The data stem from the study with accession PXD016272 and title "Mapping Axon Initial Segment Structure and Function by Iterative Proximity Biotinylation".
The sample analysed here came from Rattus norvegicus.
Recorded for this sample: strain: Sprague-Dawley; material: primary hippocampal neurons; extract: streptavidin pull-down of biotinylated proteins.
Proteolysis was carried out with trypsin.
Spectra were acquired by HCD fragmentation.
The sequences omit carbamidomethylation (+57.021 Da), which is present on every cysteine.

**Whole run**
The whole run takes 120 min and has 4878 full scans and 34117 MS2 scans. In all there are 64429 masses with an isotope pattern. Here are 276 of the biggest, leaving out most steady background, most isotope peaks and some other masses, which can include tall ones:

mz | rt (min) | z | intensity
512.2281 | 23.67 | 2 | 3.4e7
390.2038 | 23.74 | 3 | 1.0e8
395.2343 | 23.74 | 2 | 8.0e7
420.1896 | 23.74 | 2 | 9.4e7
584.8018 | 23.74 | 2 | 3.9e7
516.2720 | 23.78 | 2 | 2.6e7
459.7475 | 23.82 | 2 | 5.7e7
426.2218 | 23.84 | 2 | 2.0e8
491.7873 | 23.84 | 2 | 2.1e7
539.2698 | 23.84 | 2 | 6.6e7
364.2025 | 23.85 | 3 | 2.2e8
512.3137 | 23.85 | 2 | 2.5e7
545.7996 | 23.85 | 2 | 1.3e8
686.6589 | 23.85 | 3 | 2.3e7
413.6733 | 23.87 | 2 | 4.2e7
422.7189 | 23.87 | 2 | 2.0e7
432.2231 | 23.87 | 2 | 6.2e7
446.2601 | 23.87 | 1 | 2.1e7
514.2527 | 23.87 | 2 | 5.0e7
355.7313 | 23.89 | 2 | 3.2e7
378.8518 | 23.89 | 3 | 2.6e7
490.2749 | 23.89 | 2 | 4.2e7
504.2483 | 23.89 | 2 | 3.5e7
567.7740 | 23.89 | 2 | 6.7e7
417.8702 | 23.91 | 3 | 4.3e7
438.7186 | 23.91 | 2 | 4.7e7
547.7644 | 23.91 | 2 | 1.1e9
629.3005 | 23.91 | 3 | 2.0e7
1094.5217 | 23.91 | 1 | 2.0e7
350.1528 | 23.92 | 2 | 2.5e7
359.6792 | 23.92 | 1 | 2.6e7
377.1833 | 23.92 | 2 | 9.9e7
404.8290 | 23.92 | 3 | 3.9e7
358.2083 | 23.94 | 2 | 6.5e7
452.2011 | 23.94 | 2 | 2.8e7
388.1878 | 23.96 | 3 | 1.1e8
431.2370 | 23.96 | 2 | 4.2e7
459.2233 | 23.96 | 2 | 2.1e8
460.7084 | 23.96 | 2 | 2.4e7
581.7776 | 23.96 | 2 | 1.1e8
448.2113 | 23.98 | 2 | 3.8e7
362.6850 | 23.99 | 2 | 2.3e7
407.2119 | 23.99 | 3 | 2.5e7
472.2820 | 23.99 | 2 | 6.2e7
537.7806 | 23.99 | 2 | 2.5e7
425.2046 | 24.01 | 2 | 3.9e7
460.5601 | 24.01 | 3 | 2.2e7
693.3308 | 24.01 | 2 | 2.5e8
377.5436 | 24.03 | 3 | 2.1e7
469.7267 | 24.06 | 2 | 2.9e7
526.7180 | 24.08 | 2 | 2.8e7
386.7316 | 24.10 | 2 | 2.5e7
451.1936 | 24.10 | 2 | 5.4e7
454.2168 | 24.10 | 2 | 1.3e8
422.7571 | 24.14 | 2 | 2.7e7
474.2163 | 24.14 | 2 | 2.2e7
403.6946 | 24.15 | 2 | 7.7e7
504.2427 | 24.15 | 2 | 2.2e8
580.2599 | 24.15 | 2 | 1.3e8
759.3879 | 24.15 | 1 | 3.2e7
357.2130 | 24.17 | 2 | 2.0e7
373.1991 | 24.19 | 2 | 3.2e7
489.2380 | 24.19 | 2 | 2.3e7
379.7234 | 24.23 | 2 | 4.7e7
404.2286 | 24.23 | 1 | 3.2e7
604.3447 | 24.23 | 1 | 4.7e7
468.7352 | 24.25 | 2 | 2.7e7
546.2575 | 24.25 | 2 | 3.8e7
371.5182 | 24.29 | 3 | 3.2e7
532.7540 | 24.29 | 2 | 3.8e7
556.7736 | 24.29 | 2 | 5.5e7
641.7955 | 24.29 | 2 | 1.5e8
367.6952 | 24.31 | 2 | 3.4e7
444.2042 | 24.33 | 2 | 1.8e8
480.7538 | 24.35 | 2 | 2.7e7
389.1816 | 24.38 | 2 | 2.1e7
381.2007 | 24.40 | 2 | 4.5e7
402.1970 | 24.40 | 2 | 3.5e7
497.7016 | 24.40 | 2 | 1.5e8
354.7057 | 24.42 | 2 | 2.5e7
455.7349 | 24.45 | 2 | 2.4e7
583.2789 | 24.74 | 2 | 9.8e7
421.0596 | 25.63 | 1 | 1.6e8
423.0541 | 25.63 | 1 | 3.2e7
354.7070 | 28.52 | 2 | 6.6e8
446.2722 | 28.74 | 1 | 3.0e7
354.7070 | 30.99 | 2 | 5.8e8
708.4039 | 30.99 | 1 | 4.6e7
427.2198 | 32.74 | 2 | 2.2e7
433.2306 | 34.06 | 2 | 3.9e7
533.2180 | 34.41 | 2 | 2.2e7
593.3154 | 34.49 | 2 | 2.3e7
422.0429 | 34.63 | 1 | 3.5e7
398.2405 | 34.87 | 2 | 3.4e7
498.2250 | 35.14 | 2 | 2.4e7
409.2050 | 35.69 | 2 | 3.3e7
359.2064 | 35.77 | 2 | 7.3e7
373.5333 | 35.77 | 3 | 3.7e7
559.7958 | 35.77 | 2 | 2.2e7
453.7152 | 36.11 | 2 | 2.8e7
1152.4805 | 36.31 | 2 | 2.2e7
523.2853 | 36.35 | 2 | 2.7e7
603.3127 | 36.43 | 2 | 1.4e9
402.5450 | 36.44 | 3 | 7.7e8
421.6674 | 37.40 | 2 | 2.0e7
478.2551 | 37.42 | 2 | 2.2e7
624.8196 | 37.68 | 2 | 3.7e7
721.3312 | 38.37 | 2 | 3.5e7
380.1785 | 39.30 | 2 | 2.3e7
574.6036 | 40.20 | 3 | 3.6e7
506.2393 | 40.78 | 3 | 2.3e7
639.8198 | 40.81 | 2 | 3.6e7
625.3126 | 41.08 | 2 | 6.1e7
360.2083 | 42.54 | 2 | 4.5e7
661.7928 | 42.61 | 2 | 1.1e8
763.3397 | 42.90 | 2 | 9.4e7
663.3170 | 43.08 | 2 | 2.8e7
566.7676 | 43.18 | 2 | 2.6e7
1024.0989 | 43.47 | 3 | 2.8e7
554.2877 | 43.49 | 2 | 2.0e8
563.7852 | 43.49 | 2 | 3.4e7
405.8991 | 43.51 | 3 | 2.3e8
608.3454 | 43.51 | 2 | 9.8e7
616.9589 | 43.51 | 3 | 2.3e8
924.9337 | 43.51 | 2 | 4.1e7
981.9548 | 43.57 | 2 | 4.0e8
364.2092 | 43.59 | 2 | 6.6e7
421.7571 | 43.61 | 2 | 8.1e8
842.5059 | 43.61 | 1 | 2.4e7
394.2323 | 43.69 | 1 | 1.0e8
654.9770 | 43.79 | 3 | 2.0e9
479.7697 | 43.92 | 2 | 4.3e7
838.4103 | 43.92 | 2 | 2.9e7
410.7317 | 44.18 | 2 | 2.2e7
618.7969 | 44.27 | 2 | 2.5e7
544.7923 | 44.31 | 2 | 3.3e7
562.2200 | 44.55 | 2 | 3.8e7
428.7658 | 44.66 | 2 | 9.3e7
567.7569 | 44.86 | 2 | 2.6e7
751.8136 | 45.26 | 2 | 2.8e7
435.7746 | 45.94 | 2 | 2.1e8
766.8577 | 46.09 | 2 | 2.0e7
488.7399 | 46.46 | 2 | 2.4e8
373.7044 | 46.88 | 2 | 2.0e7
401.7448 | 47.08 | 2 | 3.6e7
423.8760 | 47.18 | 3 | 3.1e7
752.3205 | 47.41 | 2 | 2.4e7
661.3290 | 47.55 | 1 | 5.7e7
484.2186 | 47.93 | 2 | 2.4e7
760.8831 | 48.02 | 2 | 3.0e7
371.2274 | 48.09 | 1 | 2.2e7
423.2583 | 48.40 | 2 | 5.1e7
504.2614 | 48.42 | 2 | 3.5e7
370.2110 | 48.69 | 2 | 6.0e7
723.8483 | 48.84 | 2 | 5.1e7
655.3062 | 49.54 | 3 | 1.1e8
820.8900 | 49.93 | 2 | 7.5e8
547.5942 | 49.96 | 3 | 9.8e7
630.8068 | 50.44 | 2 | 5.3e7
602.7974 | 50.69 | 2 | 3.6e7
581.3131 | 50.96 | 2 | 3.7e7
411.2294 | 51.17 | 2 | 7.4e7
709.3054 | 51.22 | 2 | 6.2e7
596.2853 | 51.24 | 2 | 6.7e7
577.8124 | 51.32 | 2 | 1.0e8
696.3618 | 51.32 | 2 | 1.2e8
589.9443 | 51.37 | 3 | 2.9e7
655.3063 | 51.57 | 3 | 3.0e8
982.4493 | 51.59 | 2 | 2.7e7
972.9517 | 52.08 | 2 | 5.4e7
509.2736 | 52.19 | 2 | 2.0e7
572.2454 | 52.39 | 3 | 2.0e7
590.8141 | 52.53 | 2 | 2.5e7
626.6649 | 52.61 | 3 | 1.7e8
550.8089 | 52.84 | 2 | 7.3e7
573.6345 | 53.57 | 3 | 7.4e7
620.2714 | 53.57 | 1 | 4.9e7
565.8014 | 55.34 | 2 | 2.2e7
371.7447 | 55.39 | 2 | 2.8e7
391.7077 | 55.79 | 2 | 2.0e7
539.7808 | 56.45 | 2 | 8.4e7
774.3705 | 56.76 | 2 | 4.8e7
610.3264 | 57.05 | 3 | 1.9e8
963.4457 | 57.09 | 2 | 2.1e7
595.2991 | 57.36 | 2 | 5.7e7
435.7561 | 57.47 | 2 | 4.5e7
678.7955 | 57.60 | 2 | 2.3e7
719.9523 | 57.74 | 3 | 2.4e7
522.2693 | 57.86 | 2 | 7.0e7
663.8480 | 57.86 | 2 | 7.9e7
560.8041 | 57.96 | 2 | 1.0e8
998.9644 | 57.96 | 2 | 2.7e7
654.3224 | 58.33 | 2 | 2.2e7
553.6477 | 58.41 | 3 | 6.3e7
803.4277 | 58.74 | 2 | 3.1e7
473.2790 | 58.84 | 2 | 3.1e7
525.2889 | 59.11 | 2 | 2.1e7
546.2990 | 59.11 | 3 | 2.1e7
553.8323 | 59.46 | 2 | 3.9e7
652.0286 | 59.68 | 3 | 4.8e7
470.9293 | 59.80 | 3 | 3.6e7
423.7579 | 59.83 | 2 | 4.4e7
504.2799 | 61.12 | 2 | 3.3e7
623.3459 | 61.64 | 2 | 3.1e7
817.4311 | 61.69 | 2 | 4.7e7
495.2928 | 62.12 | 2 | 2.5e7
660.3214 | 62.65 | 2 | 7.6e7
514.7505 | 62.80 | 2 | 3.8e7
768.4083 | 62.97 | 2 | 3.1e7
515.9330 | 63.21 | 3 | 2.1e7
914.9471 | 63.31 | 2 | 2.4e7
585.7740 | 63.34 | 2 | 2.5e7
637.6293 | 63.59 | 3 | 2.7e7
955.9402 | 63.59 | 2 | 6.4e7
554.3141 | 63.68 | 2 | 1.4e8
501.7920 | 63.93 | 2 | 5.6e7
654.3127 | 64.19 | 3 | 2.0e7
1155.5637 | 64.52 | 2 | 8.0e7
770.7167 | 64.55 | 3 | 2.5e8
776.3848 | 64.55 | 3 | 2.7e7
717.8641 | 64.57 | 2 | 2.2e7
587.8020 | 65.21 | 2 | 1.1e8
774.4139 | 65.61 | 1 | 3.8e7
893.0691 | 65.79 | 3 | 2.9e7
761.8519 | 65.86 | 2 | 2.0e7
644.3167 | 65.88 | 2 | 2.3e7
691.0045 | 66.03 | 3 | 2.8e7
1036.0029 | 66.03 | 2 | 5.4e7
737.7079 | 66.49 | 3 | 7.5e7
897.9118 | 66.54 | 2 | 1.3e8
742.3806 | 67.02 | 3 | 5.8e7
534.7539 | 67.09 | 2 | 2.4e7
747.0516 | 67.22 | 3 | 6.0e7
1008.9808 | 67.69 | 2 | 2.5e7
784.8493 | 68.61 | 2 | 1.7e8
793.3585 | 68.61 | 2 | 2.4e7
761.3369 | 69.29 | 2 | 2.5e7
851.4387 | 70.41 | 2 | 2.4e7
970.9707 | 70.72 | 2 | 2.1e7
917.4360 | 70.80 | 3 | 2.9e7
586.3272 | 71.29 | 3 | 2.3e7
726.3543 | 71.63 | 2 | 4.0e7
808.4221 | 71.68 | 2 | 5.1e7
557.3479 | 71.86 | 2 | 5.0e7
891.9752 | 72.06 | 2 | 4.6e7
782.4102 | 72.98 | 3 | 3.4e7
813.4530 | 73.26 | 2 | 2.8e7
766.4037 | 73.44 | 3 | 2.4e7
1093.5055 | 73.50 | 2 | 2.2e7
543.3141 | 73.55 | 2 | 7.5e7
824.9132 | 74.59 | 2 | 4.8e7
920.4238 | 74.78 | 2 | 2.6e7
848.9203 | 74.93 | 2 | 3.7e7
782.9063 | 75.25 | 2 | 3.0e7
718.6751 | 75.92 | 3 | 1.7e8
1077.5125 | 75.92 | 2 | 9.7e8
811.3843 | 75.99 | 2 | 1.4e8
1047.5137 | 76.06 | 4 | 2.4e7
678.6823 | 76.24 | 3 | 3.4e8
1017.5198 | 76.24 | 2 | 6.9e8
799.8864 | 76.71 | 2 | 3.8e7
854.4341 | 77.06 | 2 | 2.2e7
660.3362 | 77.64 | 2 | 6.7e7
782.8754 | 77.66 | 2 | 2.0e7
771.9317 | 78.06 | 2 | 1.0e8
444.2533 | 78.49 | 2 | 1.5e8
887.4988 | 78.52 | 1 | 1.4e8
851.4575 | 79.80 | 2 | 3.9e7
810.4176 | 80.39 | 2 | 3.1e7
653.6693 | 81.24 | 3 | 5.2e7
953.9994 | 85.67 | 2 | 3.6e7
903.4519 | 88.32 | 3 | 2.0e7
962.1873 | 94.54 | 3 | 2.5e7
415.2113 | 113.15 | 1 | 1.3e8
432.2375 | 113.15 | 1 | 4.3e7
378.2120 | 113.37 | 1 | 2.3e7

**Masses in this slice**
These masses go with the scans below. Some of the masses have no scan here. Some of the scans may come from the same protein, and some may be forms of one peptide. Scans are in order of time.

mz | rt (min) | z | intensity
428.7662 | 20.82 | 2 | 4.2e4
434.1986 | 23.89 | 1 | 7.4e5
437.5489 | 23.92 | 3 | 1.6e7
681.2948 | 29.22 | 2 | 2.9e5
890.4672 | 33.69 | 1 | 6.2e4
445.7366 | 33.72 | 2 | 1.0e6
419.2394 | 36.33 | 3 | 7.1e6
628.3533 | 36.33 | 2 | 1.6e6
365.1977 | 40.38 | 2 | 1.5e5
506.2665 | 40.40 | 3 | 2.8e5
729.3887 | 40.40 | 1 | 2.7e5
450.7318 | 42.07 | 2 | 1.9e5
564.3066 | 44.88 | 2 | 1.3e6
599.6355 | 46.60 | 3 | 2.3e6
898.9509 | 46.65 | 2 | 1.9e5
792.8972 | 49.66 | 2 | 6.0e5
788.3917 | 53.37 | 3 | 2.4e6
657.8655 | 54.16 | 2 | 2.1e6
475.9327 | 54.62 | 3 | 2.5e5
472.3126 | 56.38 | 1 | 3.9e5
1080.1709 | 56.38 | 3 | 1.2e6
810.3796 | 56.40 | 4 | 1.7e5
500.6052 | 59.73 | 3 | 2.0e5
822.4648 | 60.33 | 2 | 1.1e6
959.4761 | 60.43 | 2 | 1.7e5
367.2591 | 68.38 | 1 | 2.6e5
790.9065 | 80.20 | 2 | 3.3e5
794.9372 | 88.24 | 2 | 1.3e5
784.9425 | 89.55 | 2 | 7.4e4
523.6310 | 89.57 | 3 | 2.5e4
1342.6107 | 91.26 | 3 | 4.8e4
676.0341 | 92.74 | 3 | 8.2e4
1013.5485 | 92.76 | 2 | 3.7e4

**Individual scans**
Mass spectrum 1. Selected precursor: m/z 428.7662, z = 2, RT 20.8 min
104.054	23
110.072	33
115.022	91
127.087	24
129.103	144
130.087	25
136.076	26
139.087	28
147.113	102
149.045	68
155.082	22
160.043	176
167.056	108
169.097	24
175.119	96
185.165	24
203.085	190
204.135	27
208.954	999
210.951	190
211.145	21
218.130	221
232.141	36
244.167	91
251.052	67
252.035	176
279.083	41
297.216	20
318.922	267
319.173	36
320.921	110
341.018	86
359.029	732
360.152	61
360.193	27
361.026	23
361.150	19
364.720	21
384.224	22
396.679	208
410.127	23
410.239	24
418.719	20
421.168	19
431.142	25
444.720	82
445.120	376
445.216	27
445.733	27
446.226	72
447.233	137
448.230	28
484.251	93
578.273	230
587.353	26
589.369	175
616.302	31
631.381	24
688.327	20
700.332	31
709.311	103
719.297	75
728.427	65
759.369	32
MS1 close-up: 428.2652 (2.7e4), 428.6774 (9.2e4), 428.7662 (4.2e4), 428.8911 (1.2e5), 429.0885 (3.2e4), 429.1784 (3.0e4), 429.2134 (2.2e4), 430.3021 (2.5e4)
Interpreted peaks: 175.119 y1, 232.141 y2, 319.173 y3, 631.381 y5, 728.427 y6, 364.720 y6++
Ranked matches:
#1 KPRRSGR	90%
From: Formin 1 (Fmn1, D4A4Y9)

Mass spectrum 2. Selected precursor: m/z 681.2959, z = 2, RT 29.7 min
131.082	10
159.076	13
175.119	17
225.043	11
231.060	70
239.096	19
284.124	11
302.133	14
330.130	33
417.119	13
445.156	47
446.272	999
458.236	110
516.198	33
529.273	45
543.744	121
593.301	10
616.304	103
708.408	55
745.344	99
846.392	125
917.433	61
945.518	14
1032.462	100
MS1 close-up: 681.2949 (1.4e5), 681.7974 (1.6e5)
Interpreted peaks: 175.119 y1, 458.236 y4, 529.273 y5, 616.304 y6, 745.344 y7, 846.392 y8, 917.433 y9, 1032.462 y10, 231.060 b2, 330.130 b3, 445.156 b4, 516.198 b5, 302.133 a3, 131.082 SA-CO internal, 159.076 SA internal, 284.124 PAD internal
Ranked matches:
#1 DDVDATESAPADR	99%
From: Erythrocyte membrane protein band 4.1-like 3 (Epb41l3, A6KF70)

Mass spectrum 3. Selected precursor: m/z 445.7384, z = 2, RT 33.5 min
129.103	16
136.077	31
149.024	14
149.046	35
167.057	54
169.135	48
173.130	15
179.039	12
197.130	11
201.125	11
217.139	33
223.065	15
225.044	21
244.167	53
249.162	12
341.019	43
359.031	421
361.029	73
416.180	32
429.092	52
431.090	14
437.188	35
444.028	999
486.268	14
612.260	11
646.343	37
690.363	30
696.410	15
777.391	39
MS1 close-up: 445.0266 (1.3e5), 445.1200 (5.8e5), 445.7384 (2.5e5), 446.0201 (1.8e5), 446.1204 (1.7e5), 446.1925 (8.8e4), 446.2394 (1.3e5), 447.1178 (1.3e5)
Interpreted peaks: 690.363 y5, 777.391 y6, 201.125 b2, 486.268 b4, 173.130 a2
Ranked matches:
#1 LSERETR	90%
From: non-specific serine/threonine protein kinase (Nuak1, D3ZQN8)

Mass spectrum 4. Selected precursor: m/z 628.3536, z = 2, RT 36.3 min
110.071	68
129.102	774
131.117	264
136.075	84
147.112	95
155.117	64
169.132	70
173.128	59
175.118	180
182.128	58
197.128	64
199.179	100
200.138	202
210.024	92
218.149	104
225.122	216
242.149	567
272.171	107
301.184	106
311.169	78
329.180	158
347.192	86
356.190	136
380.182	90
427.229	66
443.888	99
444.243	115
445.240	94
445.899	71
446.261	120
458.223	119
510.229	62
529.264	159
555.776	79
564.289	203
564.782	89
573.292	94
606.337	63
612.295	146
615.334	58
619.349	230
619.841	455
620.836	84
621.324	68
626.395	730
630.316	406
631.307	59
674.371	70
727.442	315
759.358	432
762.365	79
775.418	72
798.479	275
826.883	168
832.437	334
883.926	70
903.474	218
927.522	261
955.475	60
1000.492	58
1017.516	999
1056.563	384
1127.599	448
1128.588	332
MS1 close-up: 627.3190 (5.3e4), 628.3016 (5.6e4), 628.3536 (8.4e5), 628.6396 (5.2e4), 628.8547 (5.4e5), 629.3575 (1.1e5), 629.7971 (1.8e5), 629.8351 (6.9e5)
Interpreted peaks: 175.118 y1, 626.395 y6, 727.442 y7, 798.479 y8, 927.522 y9, 1056.563 y10, 1127.599 y11, 200.138 b2, 329.180 b3, 458.223 b4, 529.264 b5, 182.128 b2-H2O, 311.169 b3-H2O, 612.295 b6-H2O, 301.184 a3, 619.349 p-H2O++, 619.841 p-NH3++, 242.149 VAA internal
Ranked matches:
#1 KAEEATPVAALR	99%
From: Erythrocyte membrane protein band 4.1-like 3 (Epb41l3, A6KF70)

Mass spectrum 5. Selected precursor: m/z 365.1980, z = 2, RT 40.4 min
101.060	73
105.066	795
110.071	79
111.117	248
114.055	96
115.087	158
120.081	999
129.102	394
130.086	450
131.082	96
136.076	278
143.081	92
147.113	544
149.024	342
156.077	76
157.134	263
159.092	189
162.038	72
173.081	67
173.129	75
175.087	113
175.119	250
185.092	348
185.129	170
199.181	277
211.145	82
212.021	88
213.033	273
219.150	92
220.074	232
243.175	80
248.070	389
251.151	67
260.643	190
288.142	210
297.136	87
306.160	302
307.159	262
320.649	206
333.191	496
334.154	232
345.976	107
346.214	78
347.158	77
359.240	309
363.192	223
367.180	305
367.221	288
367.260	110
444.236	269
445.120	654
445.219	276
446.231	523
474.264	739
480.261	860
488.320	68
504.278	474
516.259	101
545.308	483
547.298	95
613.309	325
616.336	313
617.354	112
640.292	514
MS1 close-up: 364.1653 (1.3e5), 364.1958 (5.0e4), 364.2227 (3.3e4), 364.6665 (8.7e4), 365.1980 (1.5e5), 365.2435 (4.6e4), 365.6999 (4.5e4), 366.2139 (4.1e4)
Interpreted peaks: 175.119 y1, 359.240 y3, 474.264 y4, 545.308 y5, 616.336 y6, 114.055 b1, 185.092 b2
Ranked matches:
#1 [+42.0106]-AAADIAR	90%
From: Septin (Septin6, A0A8I6AA08)

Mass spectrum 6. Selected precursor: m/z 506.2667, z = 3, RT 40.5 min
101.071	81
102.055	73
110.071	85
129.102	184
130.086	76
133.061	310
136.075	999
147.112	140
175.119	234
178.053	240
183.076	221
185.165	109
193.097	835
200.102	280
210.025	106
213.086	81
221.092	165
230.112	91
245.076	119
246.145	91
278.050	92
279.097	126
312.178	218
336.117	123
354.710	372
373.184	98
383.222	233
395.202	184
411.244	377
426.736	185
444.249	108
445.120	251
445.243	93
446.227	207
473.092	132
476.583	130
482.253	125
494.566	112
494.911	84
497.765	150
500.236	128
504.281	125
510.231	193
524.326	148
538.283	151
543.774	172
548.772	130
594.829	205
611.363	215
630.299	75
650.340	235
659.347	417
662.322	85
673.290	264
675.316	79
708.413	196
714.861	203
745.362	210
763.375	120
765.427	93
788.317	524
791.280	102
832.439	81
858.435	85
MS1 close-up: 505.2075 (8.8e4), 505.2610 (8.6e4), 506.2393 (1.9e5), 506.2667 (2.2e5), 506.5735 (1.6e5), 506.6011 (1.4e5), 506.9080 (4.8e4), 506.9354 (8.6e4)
Interpreted peaks: 147.112 y1, 832.439 y7, 538.283 y9++, 594.829 y10++, 659.347 y11++, 200.102 b2, 129.102 y1-H2O, 130.086 y1-NH3, 650.340 y11-H2O++, 714.861 y12-NH3++, 183.076 b2-NH3, 101.071 immonium Q, 102.055 immonium E
Ranked matches:
#1 AQELDKTQDELVK	90%
From: Erythrocyte membrane protein band 4.1-like 3 (Epb41l3, A6KF70)
Further peaks fit a co-eluting peptide: QEYDESGPSIVHR/3 at m/z 506.24, with 175.119 y1, 312.178 y2, 411.244 y3, 524.326 y4, 611.363 y5, 708.413 y6

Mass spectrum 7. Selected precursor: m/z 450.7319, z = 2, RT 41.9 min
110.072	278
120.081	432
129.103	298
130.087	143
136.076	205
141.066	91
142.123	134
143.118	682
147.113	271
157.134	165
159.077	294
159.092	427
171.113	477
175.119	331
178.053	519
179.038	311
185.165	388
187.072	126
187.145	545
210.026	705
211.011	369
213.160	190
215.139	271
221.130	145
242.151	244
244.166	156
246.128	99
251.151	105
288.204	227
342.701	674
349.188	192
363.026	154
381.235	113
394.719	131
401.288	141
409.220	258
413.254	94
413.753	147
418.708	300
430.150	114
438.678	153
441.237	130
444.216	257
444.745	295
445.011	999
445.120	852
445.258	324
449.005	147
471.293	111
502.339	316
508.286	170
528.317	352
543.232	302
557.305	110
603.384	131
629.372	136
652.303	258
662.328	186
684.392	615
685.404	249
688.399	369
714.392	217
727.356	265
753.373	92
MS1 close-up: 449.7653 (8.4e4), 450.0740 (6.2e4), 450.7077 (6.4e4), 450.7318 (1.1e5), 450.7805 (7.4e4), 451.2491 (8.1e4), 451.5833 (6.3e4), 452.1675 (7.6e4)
Interpreted peaks: 147.113 y1, 471.293 y5, 528.317 y6, 714.392 y7, 187.072 b2, 129.103 y1-H2O, 130.087 y1-NH3, 349.188 y7-NH3++, 159.077 a2, 159.092 immonium W
Ranked matches:
#1 DAWGPGVAK	90%
From: Transferrin receptor protein 1 (Tfrc, Q99376)

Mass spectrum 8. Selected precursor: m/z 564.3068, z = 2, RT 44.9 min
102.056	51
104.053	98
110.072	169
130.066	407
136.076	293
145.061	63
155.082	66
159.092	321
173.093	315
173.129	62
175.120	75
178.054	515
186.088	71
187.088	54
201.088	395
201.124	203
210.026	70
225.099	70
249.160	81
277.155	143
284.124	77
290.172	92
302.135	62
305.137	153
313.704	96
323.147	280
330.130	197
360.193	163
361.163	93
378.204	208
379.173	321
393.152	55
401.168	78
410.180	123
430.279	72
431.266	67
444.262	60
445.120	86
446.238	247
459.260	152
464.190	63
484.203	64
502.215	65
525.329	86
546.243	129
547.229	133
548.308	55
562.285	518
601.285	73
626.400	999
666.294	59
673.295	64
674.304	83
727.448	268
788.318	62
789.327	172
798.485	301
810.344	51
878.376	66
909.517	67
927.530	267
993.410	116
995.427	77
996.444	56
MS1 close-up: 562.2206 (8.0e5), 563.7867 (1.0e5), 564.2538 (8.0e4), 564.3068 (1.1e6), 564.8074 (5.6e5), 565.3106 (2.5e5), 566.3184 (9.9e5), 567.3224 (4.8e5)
Against scan 4, this peptide measures about 128.09 Da lighter. Shared peaks include scan 4's y1, y6, y7, y8 and y9. Shifted by that mass: scan 4's b3 to 201.088 (b2 here), b4 to 330.130 (b3 here), b5 to 401.168 (b4 here).
Interpreted peaks: 175.120 y1, 430.279 y4, 626.400 y6, 313.704 y6++, 727.448 y7, 798.485 y8, 927.530 y9, 201.088 b2, 330.130 b3, 401.168 b4, 502.215 b5, 909.517 y9-H2O, 484.203 b5-H2O, 173.093 a2, 302.135 a3, 102.056 immonium E
Ranked matches:
#1 AEEATPVAALR	99%
From: Erythrocyte membrane protein band 4.1-like 3 (Epb41l3, A6KF70)

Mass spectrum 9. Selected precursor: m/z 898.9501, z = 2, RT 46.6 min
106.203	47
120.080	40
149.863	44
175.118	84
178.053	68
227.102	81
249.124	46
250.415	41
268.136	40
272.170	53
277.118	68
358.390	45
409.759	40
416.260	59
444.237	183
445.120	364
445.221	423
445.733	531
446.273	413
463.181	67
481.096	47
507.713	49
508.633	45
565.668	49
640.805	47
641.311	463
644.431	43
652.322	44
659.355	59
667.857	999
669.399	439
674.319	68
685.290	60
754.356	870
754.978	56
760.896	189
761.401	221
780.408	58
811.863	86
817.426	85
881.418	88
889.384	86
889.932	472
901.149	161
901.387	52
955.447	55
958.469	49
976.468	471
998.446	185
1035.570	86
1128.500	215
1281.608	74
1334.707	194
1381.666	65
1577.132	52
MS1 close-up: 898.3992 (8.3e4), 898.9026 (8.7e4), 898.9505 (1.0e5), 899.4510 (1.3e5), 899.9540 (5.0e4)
Interpreted peaks: 175.118 y1, 416.260 y3, 669.399 y6, 1035.570 y9, 1334.707 y12, 667.857 y12++, 760.896 y14++, 277.118 b2, 463.181 b4, 1128.500 b10, 659.355 y12-NH3++, 249.124 a2, 889.932 p-H2O++, 120.080 immonium F, 761.401 y14++ isotope
Ranked matches:
#1 FEGEPTTHTQPGVQLR	90%
From: Septin (Septin6, A0A8I6AA08)

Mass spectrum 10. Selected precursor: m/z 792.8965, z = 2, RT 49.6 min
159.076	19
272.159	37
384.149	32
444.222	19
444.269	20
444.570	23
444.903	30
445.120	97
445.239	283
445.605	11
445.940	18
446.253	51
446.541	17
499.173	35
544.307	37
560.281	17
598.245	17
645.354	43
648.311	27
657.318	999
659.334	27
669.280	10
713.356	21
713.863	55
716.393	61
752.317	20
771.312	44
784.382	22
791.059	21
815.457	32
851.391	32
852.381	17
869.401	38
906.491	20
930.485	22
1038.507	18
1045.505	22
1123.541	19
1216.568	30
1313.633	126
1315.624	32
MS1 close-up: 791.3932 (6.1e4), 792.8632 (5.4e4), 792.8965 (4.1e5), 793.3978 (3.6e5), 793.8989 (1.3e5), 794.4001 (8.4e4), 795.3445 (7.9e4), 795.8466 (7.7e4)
Interpreted peaks: 445.239 y5, 544.307 y6, 645.354 y7, 716.393 y8, 815.457 y9, 930.485 y10, 1045.505 y11, 1216.568 y13, 1313.633 y14, 657.318 y14++, 713.863 y15++, 159.076 b2, 272.159 b3, 869.401 b9, 648.311 y14-H2O++, 752.317 b8-H2O, 851.391 b9-H2O, 852.381 b9-NH3, 784.382 p-NH3++, 384.149 PGND internal, 499.173 PGNDD internal, 598.245 PGNDDV internal
Ranked matches:
#1 TGLPGNDDVATVPSGGK	99%
From: Teneurin-2 (Tenm2, Q9R1K2)

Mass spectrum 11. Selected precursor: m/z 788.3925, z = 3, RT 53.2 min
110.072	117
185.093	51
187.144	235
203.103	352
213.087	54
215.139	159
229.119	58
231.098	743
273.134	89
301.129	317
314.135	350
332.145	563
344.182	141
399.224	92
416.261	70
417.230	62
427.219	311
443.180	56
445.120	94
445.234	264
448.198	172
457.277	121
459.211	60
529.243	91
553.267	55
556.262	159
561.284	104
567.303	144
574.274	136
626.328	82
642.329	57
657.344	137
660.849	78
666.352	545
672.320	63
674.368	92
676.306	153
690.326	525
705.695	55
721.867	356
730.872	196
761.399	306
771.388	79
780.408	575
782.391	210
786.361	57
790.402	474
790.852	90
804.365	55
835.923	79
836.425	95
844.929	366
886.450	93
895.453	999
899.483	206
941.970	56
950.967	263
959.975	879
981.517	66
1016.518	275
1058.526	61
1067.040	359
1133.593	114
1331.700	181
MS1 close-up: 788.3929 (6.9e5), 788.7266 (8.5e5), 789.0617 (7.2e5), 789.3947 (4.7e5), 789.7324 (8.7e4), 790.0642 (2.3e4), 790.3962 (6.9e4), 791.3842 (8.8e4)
Interpreted peaks: 674.368 y6, 899.483 y8, 1133.593 y10, 567.303 y10++, 1331.700 y12, 666.352 y12++, 730.872 y13++, 780.408 y14++, 844.929 y15++, 895.453 y16++, 959.975 y17++, 1016.518 y18++, 1067.040 y19++, 231.098 b2, 332.145 b3, 445.234 b4, 574.274 b5, 804.365 b7, 657.344 y6-NH3, 721.867 y13-H2O++, 835.923 y15-H2O++, 886.450 y16-H2O++, 950.967 y17-H2O++, 1058.526 y19-NH3++, 213.087 b2-H2O, 314.135 b3-H2O, 427.219 b4-H2O, 556.262 b5-H2O, 203.103 a2, 782.391 p-H2O+++, 187.144 TI-CO internal, 215.139 TI internal, 229.119 EV internal, 344.182 ETI internal, 399.224 PLST internal, 459.211 ETEV internal, 110.072 immonium H, 836.425 y15-H2O++ isotope
Ranked matches:
#1 TETIETEVEPTPHPQPLSTEK	99%
From: Erythrocyte membrane protein band 4.1-like 3 (Epb41l3, A6KF70)

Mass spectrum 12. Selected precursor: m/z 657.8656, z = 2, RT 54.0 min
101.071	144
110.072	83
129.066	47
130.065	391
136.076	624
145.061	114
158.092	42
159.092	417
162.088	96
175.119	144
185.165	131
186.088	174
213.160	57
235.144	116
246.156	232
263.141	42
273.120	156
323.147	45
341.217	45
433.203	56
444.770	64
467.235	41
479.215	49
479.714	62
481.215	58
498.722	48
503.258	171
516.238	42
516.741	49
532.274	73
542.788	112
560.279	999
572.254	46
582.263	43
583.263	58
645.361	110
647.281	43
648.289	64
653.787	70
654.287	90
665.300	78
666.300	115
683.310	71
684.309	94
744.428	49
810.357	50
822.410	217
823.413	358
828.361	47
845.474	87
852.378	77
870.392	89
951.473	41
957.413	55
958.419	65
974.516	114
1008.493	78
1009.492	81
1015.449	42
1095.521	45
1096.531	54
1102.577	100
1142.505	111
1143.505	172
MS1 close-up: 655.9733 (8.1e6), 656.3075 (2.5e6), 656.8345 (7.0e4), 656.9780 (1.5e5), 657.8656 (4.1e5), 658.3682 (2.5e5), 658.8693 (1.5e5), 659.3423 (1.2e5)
Interpreted peaks: 175.119 y1, 433.203 y3, 532.274 y4, 645.361 y5, 744.428 y6, 845.474 y7, 974.516 y8, 1102.577 y9, 213.160 b2, 341.217 b3, 158.092 y1-NH3, 542.788 y9-H2O++, 185.165 a2, 101.071 immonium Q
Ranked matches:
#1 VLQETVLVEER	90%
From: Erythrocyte membrane protein band 4.1-like 3 (Epb41l3, A6KF70)

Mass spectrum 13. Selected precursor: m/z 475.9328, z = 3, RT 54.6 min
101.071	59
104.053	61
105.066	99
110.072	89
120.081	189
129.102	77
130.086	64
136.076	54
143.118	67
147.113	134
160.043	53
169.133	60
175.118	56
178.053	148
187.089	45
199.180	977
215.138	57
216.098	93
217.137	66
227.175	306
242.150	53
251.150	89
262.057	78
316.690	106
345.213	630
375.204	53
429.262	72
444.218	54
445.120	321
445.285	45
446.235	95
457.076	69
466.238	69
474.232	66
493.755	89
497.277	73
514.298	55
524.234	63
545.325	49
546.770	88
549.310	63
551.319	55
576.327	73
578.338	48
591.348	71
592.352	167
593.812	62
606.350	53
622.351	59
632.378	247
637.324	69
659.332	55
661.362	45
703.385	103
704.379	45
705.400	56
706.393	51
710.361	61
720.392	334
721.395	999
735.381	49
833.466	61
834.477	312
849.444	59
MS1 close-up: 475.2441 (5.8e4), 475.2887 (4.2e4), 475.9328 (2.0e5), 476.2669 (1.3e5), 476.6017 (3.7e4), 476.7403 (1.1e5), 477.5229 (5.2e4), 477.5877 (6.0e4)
Interpreted peaks: 147.113 y1, 632.378 y5, 316.690 y5++, 549.310 y9++, 216.098 b2, 466.238 b4, 446.235 b8++, 129.102 y1-H2O, 130.086 y1-NH3, 661.362 y11-NH3++, 101.071 immonium Q, 110.072 immonium H, 120.081 immonium F
Ranked matches:
#1 SQIHISQPQFLK	90%
From: Teneurin-2 (Tenm2, Q9R1K2)

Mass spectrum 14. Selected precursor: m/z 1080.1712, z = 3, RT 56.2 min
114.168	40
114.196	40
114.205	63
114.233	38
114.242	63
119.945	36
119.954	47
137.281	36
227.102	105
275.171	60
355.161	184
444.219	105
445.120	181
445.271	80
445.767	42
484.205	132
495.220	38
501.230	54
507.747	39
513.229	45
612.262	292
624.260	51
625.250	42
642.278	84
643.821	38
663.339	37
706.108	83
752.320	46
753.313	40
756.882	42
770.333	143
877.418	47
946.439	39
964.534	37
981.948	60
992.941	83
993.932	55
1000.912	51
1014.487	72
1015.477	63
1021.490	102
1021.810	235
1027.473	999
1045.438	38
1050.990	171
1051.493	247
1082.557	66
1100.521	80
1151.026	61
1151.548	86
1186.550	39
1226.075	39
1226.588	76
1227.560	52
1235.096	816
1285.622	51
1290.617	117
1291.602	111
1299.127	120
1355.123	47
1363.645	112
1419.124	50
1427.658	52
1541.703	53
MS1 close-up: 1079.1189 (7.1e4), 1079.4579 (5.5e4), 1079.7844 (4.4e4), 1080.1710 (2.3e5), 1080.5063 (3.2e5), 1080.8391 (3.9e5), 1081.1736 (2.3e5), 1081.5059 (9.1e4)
Interpreted peaks: 275.171 y2, 877.418 y8, 1014.487 y9, 507.747 y9++, 1285.622 y12, 756.882 y14++, 1050.990 y19++, 1100.521 y20++, 1151.026 y21++, 1186.550 y22++, 1235.096 y23++, 1299.127 y24++, 1363.645 y25++, 1427.658 y26++, 1027.473 y28+++, 513.229 b5, 642.278 b6, 770.333 b7, 1226.075 y23-H2O++, 1226.588 y23-NH3++, 1290.617 y24-NH3++, 1355.123 y25-NH3++, 495.220 b5-H2O, 624.260 b6-H2O, 625.250 b6-NH3, 752.320 b7-H2O, 753.313 b7-NH3, 355.161 PEQ internal, 484.205 PEQE internal, 612.262 PEQEQ internal, 1051.493 y19++ isotope
Ranked matches:
#1 SAPEQEQPATVSQEEDQVSAIHSSEGLEQK	90%
From: Erythrocyte membrane protein band 4.1-like 3 (Epb41l3, A6KF70)

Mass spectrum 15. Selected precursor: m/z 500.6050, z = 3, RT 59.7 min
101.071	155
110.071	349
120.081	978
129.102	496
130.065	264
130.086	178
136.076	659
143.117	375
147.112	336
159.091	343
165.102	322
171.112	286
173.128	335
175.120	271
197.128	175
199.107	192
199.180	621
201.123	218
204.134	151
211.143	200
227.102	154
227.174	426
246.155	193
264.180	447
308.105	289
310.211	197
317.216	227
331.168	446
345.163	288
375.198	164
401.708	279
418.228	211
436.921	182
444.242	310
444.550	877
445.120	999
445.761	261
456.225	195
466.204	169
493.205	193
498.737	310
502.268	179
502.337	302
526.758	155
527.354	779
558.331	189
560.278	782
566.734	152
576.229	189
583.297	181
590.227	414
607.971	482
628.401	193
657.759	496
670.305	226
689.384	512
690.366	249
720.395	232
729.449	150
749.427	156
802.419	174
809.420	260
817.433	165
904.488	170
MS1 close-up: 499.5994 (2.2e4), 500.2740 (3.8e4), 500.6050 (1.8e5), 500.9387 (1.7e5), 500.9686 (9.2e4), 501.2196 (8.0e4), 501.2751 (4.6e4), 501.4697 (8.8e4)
Interpreted peaks: 147.112 y1, 204.134 y2, 317.216 y3, 527.354 y5, 264.180 y5++, 628.401 y6, 729.449 y7, 670.305 b6, 129.102 y1-H2O, 130.086 y1-NH3, 583.297 b11-H2O++, 101.071 a2, 110.071 immonium H, 120.081 immonium F, 159.091 immonium W
Ranked matches:
#1 AGHWFATTTPIIGK	99%
From: Teneurin-2 (Tenm2, Q9R1K2)

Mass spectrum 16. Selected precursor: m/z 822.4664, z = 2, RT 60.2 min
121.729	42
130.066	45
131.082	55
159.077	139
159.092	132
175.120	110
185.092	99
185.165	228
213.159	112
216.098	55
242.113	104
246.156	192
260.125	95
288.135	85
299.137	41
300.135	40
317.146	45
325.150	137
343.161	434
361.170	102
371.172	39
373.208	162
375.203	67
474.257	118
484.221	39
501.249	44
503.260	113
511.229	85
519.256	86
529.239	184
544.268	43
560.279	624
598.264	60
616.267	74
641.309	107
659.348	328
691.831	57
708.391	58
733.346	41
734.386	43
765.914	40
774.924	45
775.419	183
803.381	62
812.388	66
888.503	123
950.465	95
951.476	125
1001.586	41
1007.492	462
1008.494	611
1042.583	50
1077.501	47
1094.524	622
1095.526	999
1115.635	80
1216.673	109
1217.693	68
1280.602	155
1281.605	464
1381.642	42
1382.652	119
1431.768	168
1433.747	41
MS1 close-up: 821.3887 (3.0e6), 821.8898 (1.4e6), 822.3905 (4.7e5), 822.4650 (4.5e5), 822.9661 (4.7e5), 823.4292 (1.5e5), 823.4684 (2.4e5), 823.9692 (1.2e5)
Interpreted peaks: 373.208 y3, 474.257 y4, 775.419 y7, 888.503 y8, 1001.586 y9, 1115.635 y10, 1216.673 y11, 1431.768 y13, 213.159 b2, 185.165 a2
Ranked matches:
#1 VISQTNLITTVTPEK	90%
From: Erythrocyte membrane protein band 4.1-like 3 (Epb41l3, A6KF70)

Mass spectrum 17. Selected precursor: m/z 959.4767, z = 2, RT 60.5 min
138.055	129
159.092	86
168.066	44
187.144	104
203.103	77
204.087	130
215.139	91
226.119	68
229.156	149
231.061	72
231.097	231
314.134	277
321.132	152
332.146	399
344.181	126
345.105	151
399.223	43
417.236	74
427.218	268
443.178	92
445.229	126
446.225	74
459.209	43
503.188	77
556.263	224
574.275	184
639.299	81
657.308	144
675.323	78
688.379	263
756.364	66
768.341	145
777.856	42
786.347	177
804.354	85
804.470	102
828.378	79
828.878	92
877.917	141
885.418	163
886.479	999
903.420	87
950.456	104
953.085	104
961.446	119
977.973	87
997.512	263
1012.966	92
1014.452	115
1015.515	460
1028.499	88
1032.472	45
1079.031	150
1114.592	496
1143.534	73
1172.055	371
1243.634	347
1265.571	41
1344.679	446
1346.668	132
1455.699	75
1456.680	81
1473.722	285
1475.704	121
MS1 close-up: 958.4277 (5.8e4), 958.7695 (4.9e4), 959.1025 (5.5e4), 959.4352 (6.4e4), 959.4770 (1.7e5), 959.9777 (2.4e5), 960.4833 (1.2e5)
Relative to scan 11, the neutral mass is about 445.22 Da lighter. Shared peaks include that scan's b2, b3, b4, b5 and b7. Shifted by that mass: that scan's y6 to 229.156 (y2 here), y10 to 688.379 (y6 here), y12 to 886.479 (y8 here).
Interpreted peaks: 229.156 y2, 688.379 y6, 886.479 y8, 1015.515 y9, 1114.592 y10, 1243.634 y11, 1344.679 y12, 1473.722 y13, 231.097 b2, 332.146 b3, 445.229 b4, 574.275 b5, 675.323 b6, 804.354 b7, 903.420 b8, 1032.472 b9, 997.512 y9-H2O, 1455.699 y13-H2O, 1456.680 y13-NH3, 314.134 b3-H2O, 427.218 b4-H2O, 556.263 b5-H2O, 657.308 b6-H2O, 786.347 b7-H2O, 885.418 b8-H2O, 1014.452 b9-H2O, 203.103 a2, 417.236 a4, 187.144 TI-CO internal, 215.139 TI internal, 226.119 PQ internal, 344.181 ETI internal, 459.209 ETEV internal
Ranked matches:
#1 TETIETEVEPTPHPQPL	99%
From: Erythrocyte membrane protein band 4.1-like 3 (Epb41l3, A6KF70)

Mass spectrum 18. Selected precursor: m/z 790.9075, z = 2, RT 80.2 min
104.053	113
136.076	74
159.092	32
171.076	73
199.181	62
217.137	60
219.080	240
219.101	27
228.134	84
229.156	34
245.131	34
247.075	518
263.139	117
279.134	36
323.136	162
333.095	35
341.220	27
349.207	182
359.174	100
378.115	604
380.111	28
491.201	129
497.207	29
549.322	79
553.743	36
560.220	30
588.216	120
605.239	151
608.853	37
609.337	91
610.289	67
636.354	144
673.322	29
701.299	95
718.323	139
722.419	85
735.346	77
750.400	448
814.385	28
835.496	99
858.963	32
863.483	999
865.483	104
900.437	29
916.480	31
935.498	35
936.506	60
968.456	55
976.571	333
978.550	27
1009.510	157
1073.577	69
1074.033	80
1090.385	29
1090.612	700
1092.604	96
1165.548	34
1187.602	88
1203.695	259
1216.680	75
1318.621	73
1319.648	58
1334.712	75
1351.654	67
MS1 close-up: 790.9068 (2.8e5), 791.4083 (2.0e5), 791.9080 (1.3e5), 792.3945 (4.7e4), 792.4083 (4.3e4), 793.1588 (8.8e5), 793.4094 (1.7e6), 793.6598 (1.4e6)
Interpreted peaks: 349.207 y3, 549.322 y5, 636.354 y6, 750.400 y7, 863.483 y8, 976.571 y9, 1090.612 y10, 1203.695 y11, 247.075 b2, 378.115 b3, 491.201 b4, 605.239 b5, 718.323 b6, 1073.577 y10-NH3, 588.216 b5-NH3, 701.299 b6-NH3, 814.385 b7-NH3, 219.080 a2, 217.137 ML-CO internal, 228.134 LN internal, 245.131 ML internal, 341.220 LNI internal, 359.174 MLN internal, 104.053 immonium M
Ranked matches:
#1 DMMLNIINSSITTK	99%
From: T-complex protein 1 subunit gamma (Cct3, Q6P502)

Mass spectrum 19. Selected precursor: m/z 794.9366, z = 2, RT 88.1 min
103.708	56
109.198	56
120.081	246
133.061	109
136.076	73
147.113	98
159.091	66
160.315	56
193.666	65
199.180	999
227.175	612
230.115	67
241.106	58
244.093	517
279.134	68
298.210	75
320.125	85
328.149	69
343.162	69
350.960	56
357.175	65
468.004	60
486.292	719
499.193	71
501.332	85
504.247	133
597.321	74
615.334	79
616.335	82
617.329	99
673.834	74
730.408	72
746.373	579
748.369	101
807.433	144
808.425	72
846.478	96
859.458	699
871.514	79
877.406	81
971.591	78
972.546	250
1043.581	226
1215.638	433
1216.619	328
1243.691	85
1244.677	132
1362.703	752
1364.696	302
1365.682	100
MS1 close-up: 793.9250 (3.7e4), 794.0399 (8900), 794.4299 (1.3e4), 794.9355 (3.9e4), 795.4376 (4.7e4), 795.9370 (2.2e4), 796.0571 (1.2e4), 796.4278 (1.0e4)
Interpreted peaks: 147.113 y1, 486.292 y4, 615.334 y5, 746.373 y6, 859.458 y7, 972.546 y8, 1043.581 y9, 1215.638 y11, 1362.703 y12, 227.175 b2, 617.329 b6, 730.408 b7, 597.321 y5-H2O, 199.180 a2, 244.093 GDA internal, 298.210 ALL internal, 320.125 FGD internal, 357.175 GDAL internal, 120.081 immonium F
Ranked matches:
#1 LIFGDALLMEPLEK	99%
From: 1-phosphatidylinositol 4,5-bisphosphate phosphodiesterase beta-1 (Plcb1, P10687)

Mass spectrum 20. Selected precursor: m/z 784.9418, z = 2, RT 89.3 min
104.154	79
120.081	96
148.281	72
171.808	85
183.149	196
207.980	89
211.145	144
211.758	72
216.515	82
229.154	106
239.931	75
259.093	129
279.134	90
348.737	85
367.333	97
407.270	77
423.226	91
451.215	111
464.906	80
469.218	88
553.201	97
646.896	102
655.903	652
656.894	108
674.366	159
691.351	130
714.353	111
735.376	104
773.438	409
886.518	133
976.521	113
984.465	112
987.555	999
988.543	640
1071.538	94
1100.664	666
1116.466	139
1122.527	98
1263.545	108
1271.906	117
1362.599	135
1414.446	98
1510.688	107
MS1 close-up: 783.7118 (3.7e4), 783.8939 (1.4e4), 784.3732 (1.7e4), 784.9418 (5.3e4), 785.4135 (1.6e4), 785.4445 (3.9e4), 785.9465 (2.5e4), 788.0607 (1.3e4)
Interpreted peaks: 674.366 y6, 773.438 y7, 886.518 y8, 987.555 y9, 1100.664 y10, 655.903 y12++, 259.093 b2, 229.154 y2-NH3, 646.896 y12-H2O++, 451.215 b4-H2O, 183.149 PI-CO internal, 211.145 PI internal
Ranked matches:
#1 EEPILTLVDEAIVK	90%
From: Protein kinase C epsilon type (Prkce, P09216)

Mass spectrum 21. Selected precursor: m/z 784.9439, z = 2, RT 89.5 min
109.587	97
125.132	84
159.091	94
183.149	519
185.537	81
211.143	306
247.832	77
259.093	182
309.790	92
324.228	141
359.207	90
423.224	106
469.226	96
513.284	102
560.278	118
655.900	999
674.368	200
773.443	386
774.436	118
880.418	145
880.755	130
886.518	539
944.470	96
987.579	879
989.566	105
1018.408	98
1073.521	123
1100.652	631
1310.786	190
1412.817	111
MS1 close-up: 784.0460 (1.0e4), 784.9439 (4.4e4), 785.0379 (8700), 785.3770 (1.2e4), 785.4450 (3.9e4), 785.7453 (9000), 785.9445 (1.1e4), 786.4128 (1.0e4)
The same precursor as scan 20 and at about the same time. Recurring here: that scan's b2, y6, y7, y8, y10 and y12++.
Interpreted peaks: 674.368 y6, 773.443 y7, 886.518 y8, 987.579 y9, 1100.652 y10, 1310.786 y12, 655.900 y12++, 259.093 b2, 469.226 b4, 183.149 PI-CO internal, 211.143 PI internal, 324.228 PIL internal
Ranked matches:
#1 EEPILTLVDEAIVK	90%
From: Protein kinase C epsilon type (Prkce, P09216)

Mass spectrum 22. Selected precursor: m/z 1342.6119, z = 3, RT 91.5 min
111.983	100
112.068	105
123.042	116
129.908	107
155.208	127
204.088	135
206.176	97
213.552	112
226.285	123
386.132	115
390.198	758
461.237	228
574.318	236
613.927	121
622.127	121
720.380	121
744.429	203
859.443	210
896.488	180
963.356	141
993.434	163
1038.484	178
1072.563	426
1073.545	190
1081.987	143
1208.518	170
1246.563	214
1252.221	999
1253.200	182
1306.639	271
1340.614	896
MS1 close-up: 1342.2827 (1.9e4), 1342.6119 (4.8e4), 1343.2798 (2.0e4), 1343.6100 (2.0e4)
Interpreted peaks: none made
Ranked matches: not identified

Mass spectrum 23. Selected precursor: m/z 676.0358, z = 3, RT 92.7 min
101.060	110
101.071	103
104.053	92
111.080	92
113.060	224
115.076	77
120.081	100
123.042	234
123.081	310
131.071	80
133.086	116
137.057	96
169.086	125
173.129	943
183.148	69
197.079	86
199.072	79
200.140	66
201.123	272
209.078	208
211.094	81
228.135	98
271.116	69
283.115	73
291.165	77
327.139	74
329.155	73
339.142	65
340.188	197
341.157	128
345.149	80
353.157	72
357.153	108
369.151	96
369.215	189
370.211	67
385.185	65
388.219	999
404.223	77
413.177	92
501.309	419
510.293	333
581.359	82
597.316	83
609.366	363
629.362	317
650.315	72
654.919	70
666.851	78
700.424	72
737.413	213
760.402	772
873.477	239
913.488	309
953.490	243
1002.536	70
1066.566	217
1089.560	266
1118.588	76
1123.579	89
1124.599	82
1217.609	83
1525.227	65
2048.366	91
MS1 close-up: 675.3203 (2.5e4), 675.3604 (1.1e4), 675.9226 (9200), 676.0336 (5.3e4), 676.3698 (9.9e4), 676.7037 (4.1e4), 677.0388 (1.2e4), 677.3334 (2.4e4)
Interpreted peaks: 291.165 y3, 388.219 y4, 501.309 y5, 629.362 y6, 760.402 y7, 873.477 y8, 1002.536 y9, 1089.560 y10, 1217.609 y11, 913.488 y17++, 201.123 b2, 597.316 b6, 370.211 y4-H2O, 173.129 a2, 200.140 VQ-CO internal, 228.135 VQ internal, 340.188 PLE internal, 510.293 PLEGL internal, 101.071 immonium Q, 104.053 immonium M
Ranked matches:
#1 SIPLEGLVQSELMQLPSGK	99%
From: Phenylalanine--tRNA ligase alpha subunit (Farsa, Q505J8)

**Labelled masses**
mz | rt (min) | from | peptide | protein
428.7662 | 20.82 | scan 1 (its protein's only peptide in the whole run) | KPRRSGR | Fmn1 (rests on one peptide)
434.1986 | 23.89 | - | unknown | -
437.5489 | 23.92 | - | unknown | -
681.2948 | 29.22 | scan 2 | DDVDATESAPADR | Epb41l3
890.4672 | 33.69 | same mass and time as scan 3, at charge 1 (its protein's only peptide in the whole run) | LSERETR | Nuak1 (rests on one peptide)
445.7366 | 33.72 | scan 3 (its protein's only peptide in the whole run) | LSERETR | Nuak1 (rests on one peptide)
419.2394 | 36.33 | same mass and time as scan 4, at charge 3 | KAEEATPVAALR | Epb41l3
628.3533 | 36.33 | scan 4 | KAEEATPVAALR | Epb41l3
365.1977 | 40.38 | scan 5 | [+42.0106]-AAADIAR | Septin6
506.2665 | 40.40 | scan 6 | AQELDKTQDELVK | Epb41l3
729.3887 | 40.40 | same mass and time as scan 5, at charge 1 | [+42.0106]-AAADIAR | Septin6
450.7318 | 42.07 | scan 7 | DAWGPGVAK | Tfrc
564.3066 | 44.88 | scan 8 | AEEATPVAALR | Epb41l3
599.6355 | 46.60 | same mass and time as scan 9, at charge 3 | FEGEPTTHTQPGVQLR | Septin6
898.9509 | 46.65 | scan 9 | FEGEPTTHTQPGVQLR | Septin6
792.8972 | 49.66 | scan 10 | TGLPGNDDVATVPSGGK | Tenm2
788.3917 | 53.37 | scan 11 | TETIETEVEPTPHPQPLSTEK | Epb41l3
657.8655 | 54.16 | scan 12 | VLQETVLVEER | Epb41l3
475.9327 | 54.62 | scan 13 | SQIHISQPQFLK | Tenm2
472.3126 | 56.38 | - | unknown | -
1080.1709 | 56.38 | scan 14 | SAPEQEQPATVSQEEDQVSAIHSSEGLEQK | Epb41l3
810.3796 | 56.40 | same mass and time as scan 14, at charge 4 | SAPEQEQPATVSQEEDQVSAIHSSEGLEQK | Epb41l3
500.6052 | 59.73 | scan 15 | AGHWFATTTPIIGK | Tenm2
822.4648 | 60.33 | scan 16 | VISQTNLITTVTPEK | Epb41l3
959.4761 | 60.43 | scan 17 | TETIETEVEPTPHPQPL | Epb41l3
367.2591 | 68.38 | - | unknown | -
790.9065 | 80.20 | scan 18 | DMMLNIINSSITTK | Cct3
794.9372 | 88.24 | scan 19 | LIFGDALLMEPLEK | Plcb1
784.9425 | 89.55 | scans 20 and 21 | EEPILTLVDEAIVK | Prkce
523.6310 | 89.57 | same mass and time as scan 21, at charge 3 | EEPILTLVDEAIVK | Prkce
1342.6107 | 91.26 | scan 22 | unknown | -
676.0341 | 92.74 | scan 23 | SIPLEGLVQSELMQLPSGK | Farsa
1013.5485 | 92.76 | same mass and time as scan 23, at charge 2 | SIPLEGLVQSELMQLPSGK | Farsa

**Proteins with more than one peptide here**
- Scans 2, 4, 6, 8, 11, 12, 14, 16 and 17: 9 peptides of Erythrocyte membrane protein band 4.1-like 3 (Epb41l3, A6KF70). These scans cover residues 479-493, 508-519, 734-746, 846-877, 894-906 and 932-961 of its 1105 residues.
- Scans 5 and 9: 2 peptides of Septin (Septin6, A0A8I6AA08). These scans cover residues 2-8 and 67-82 of its 448 residues.
- Scans 10, 13 and 15: 3 peptides of Teneurin-2 (Tenm2, Q9R1K2). These scans cover residues 420-436, 469-480 and 2557-2570 of its 2774 residues.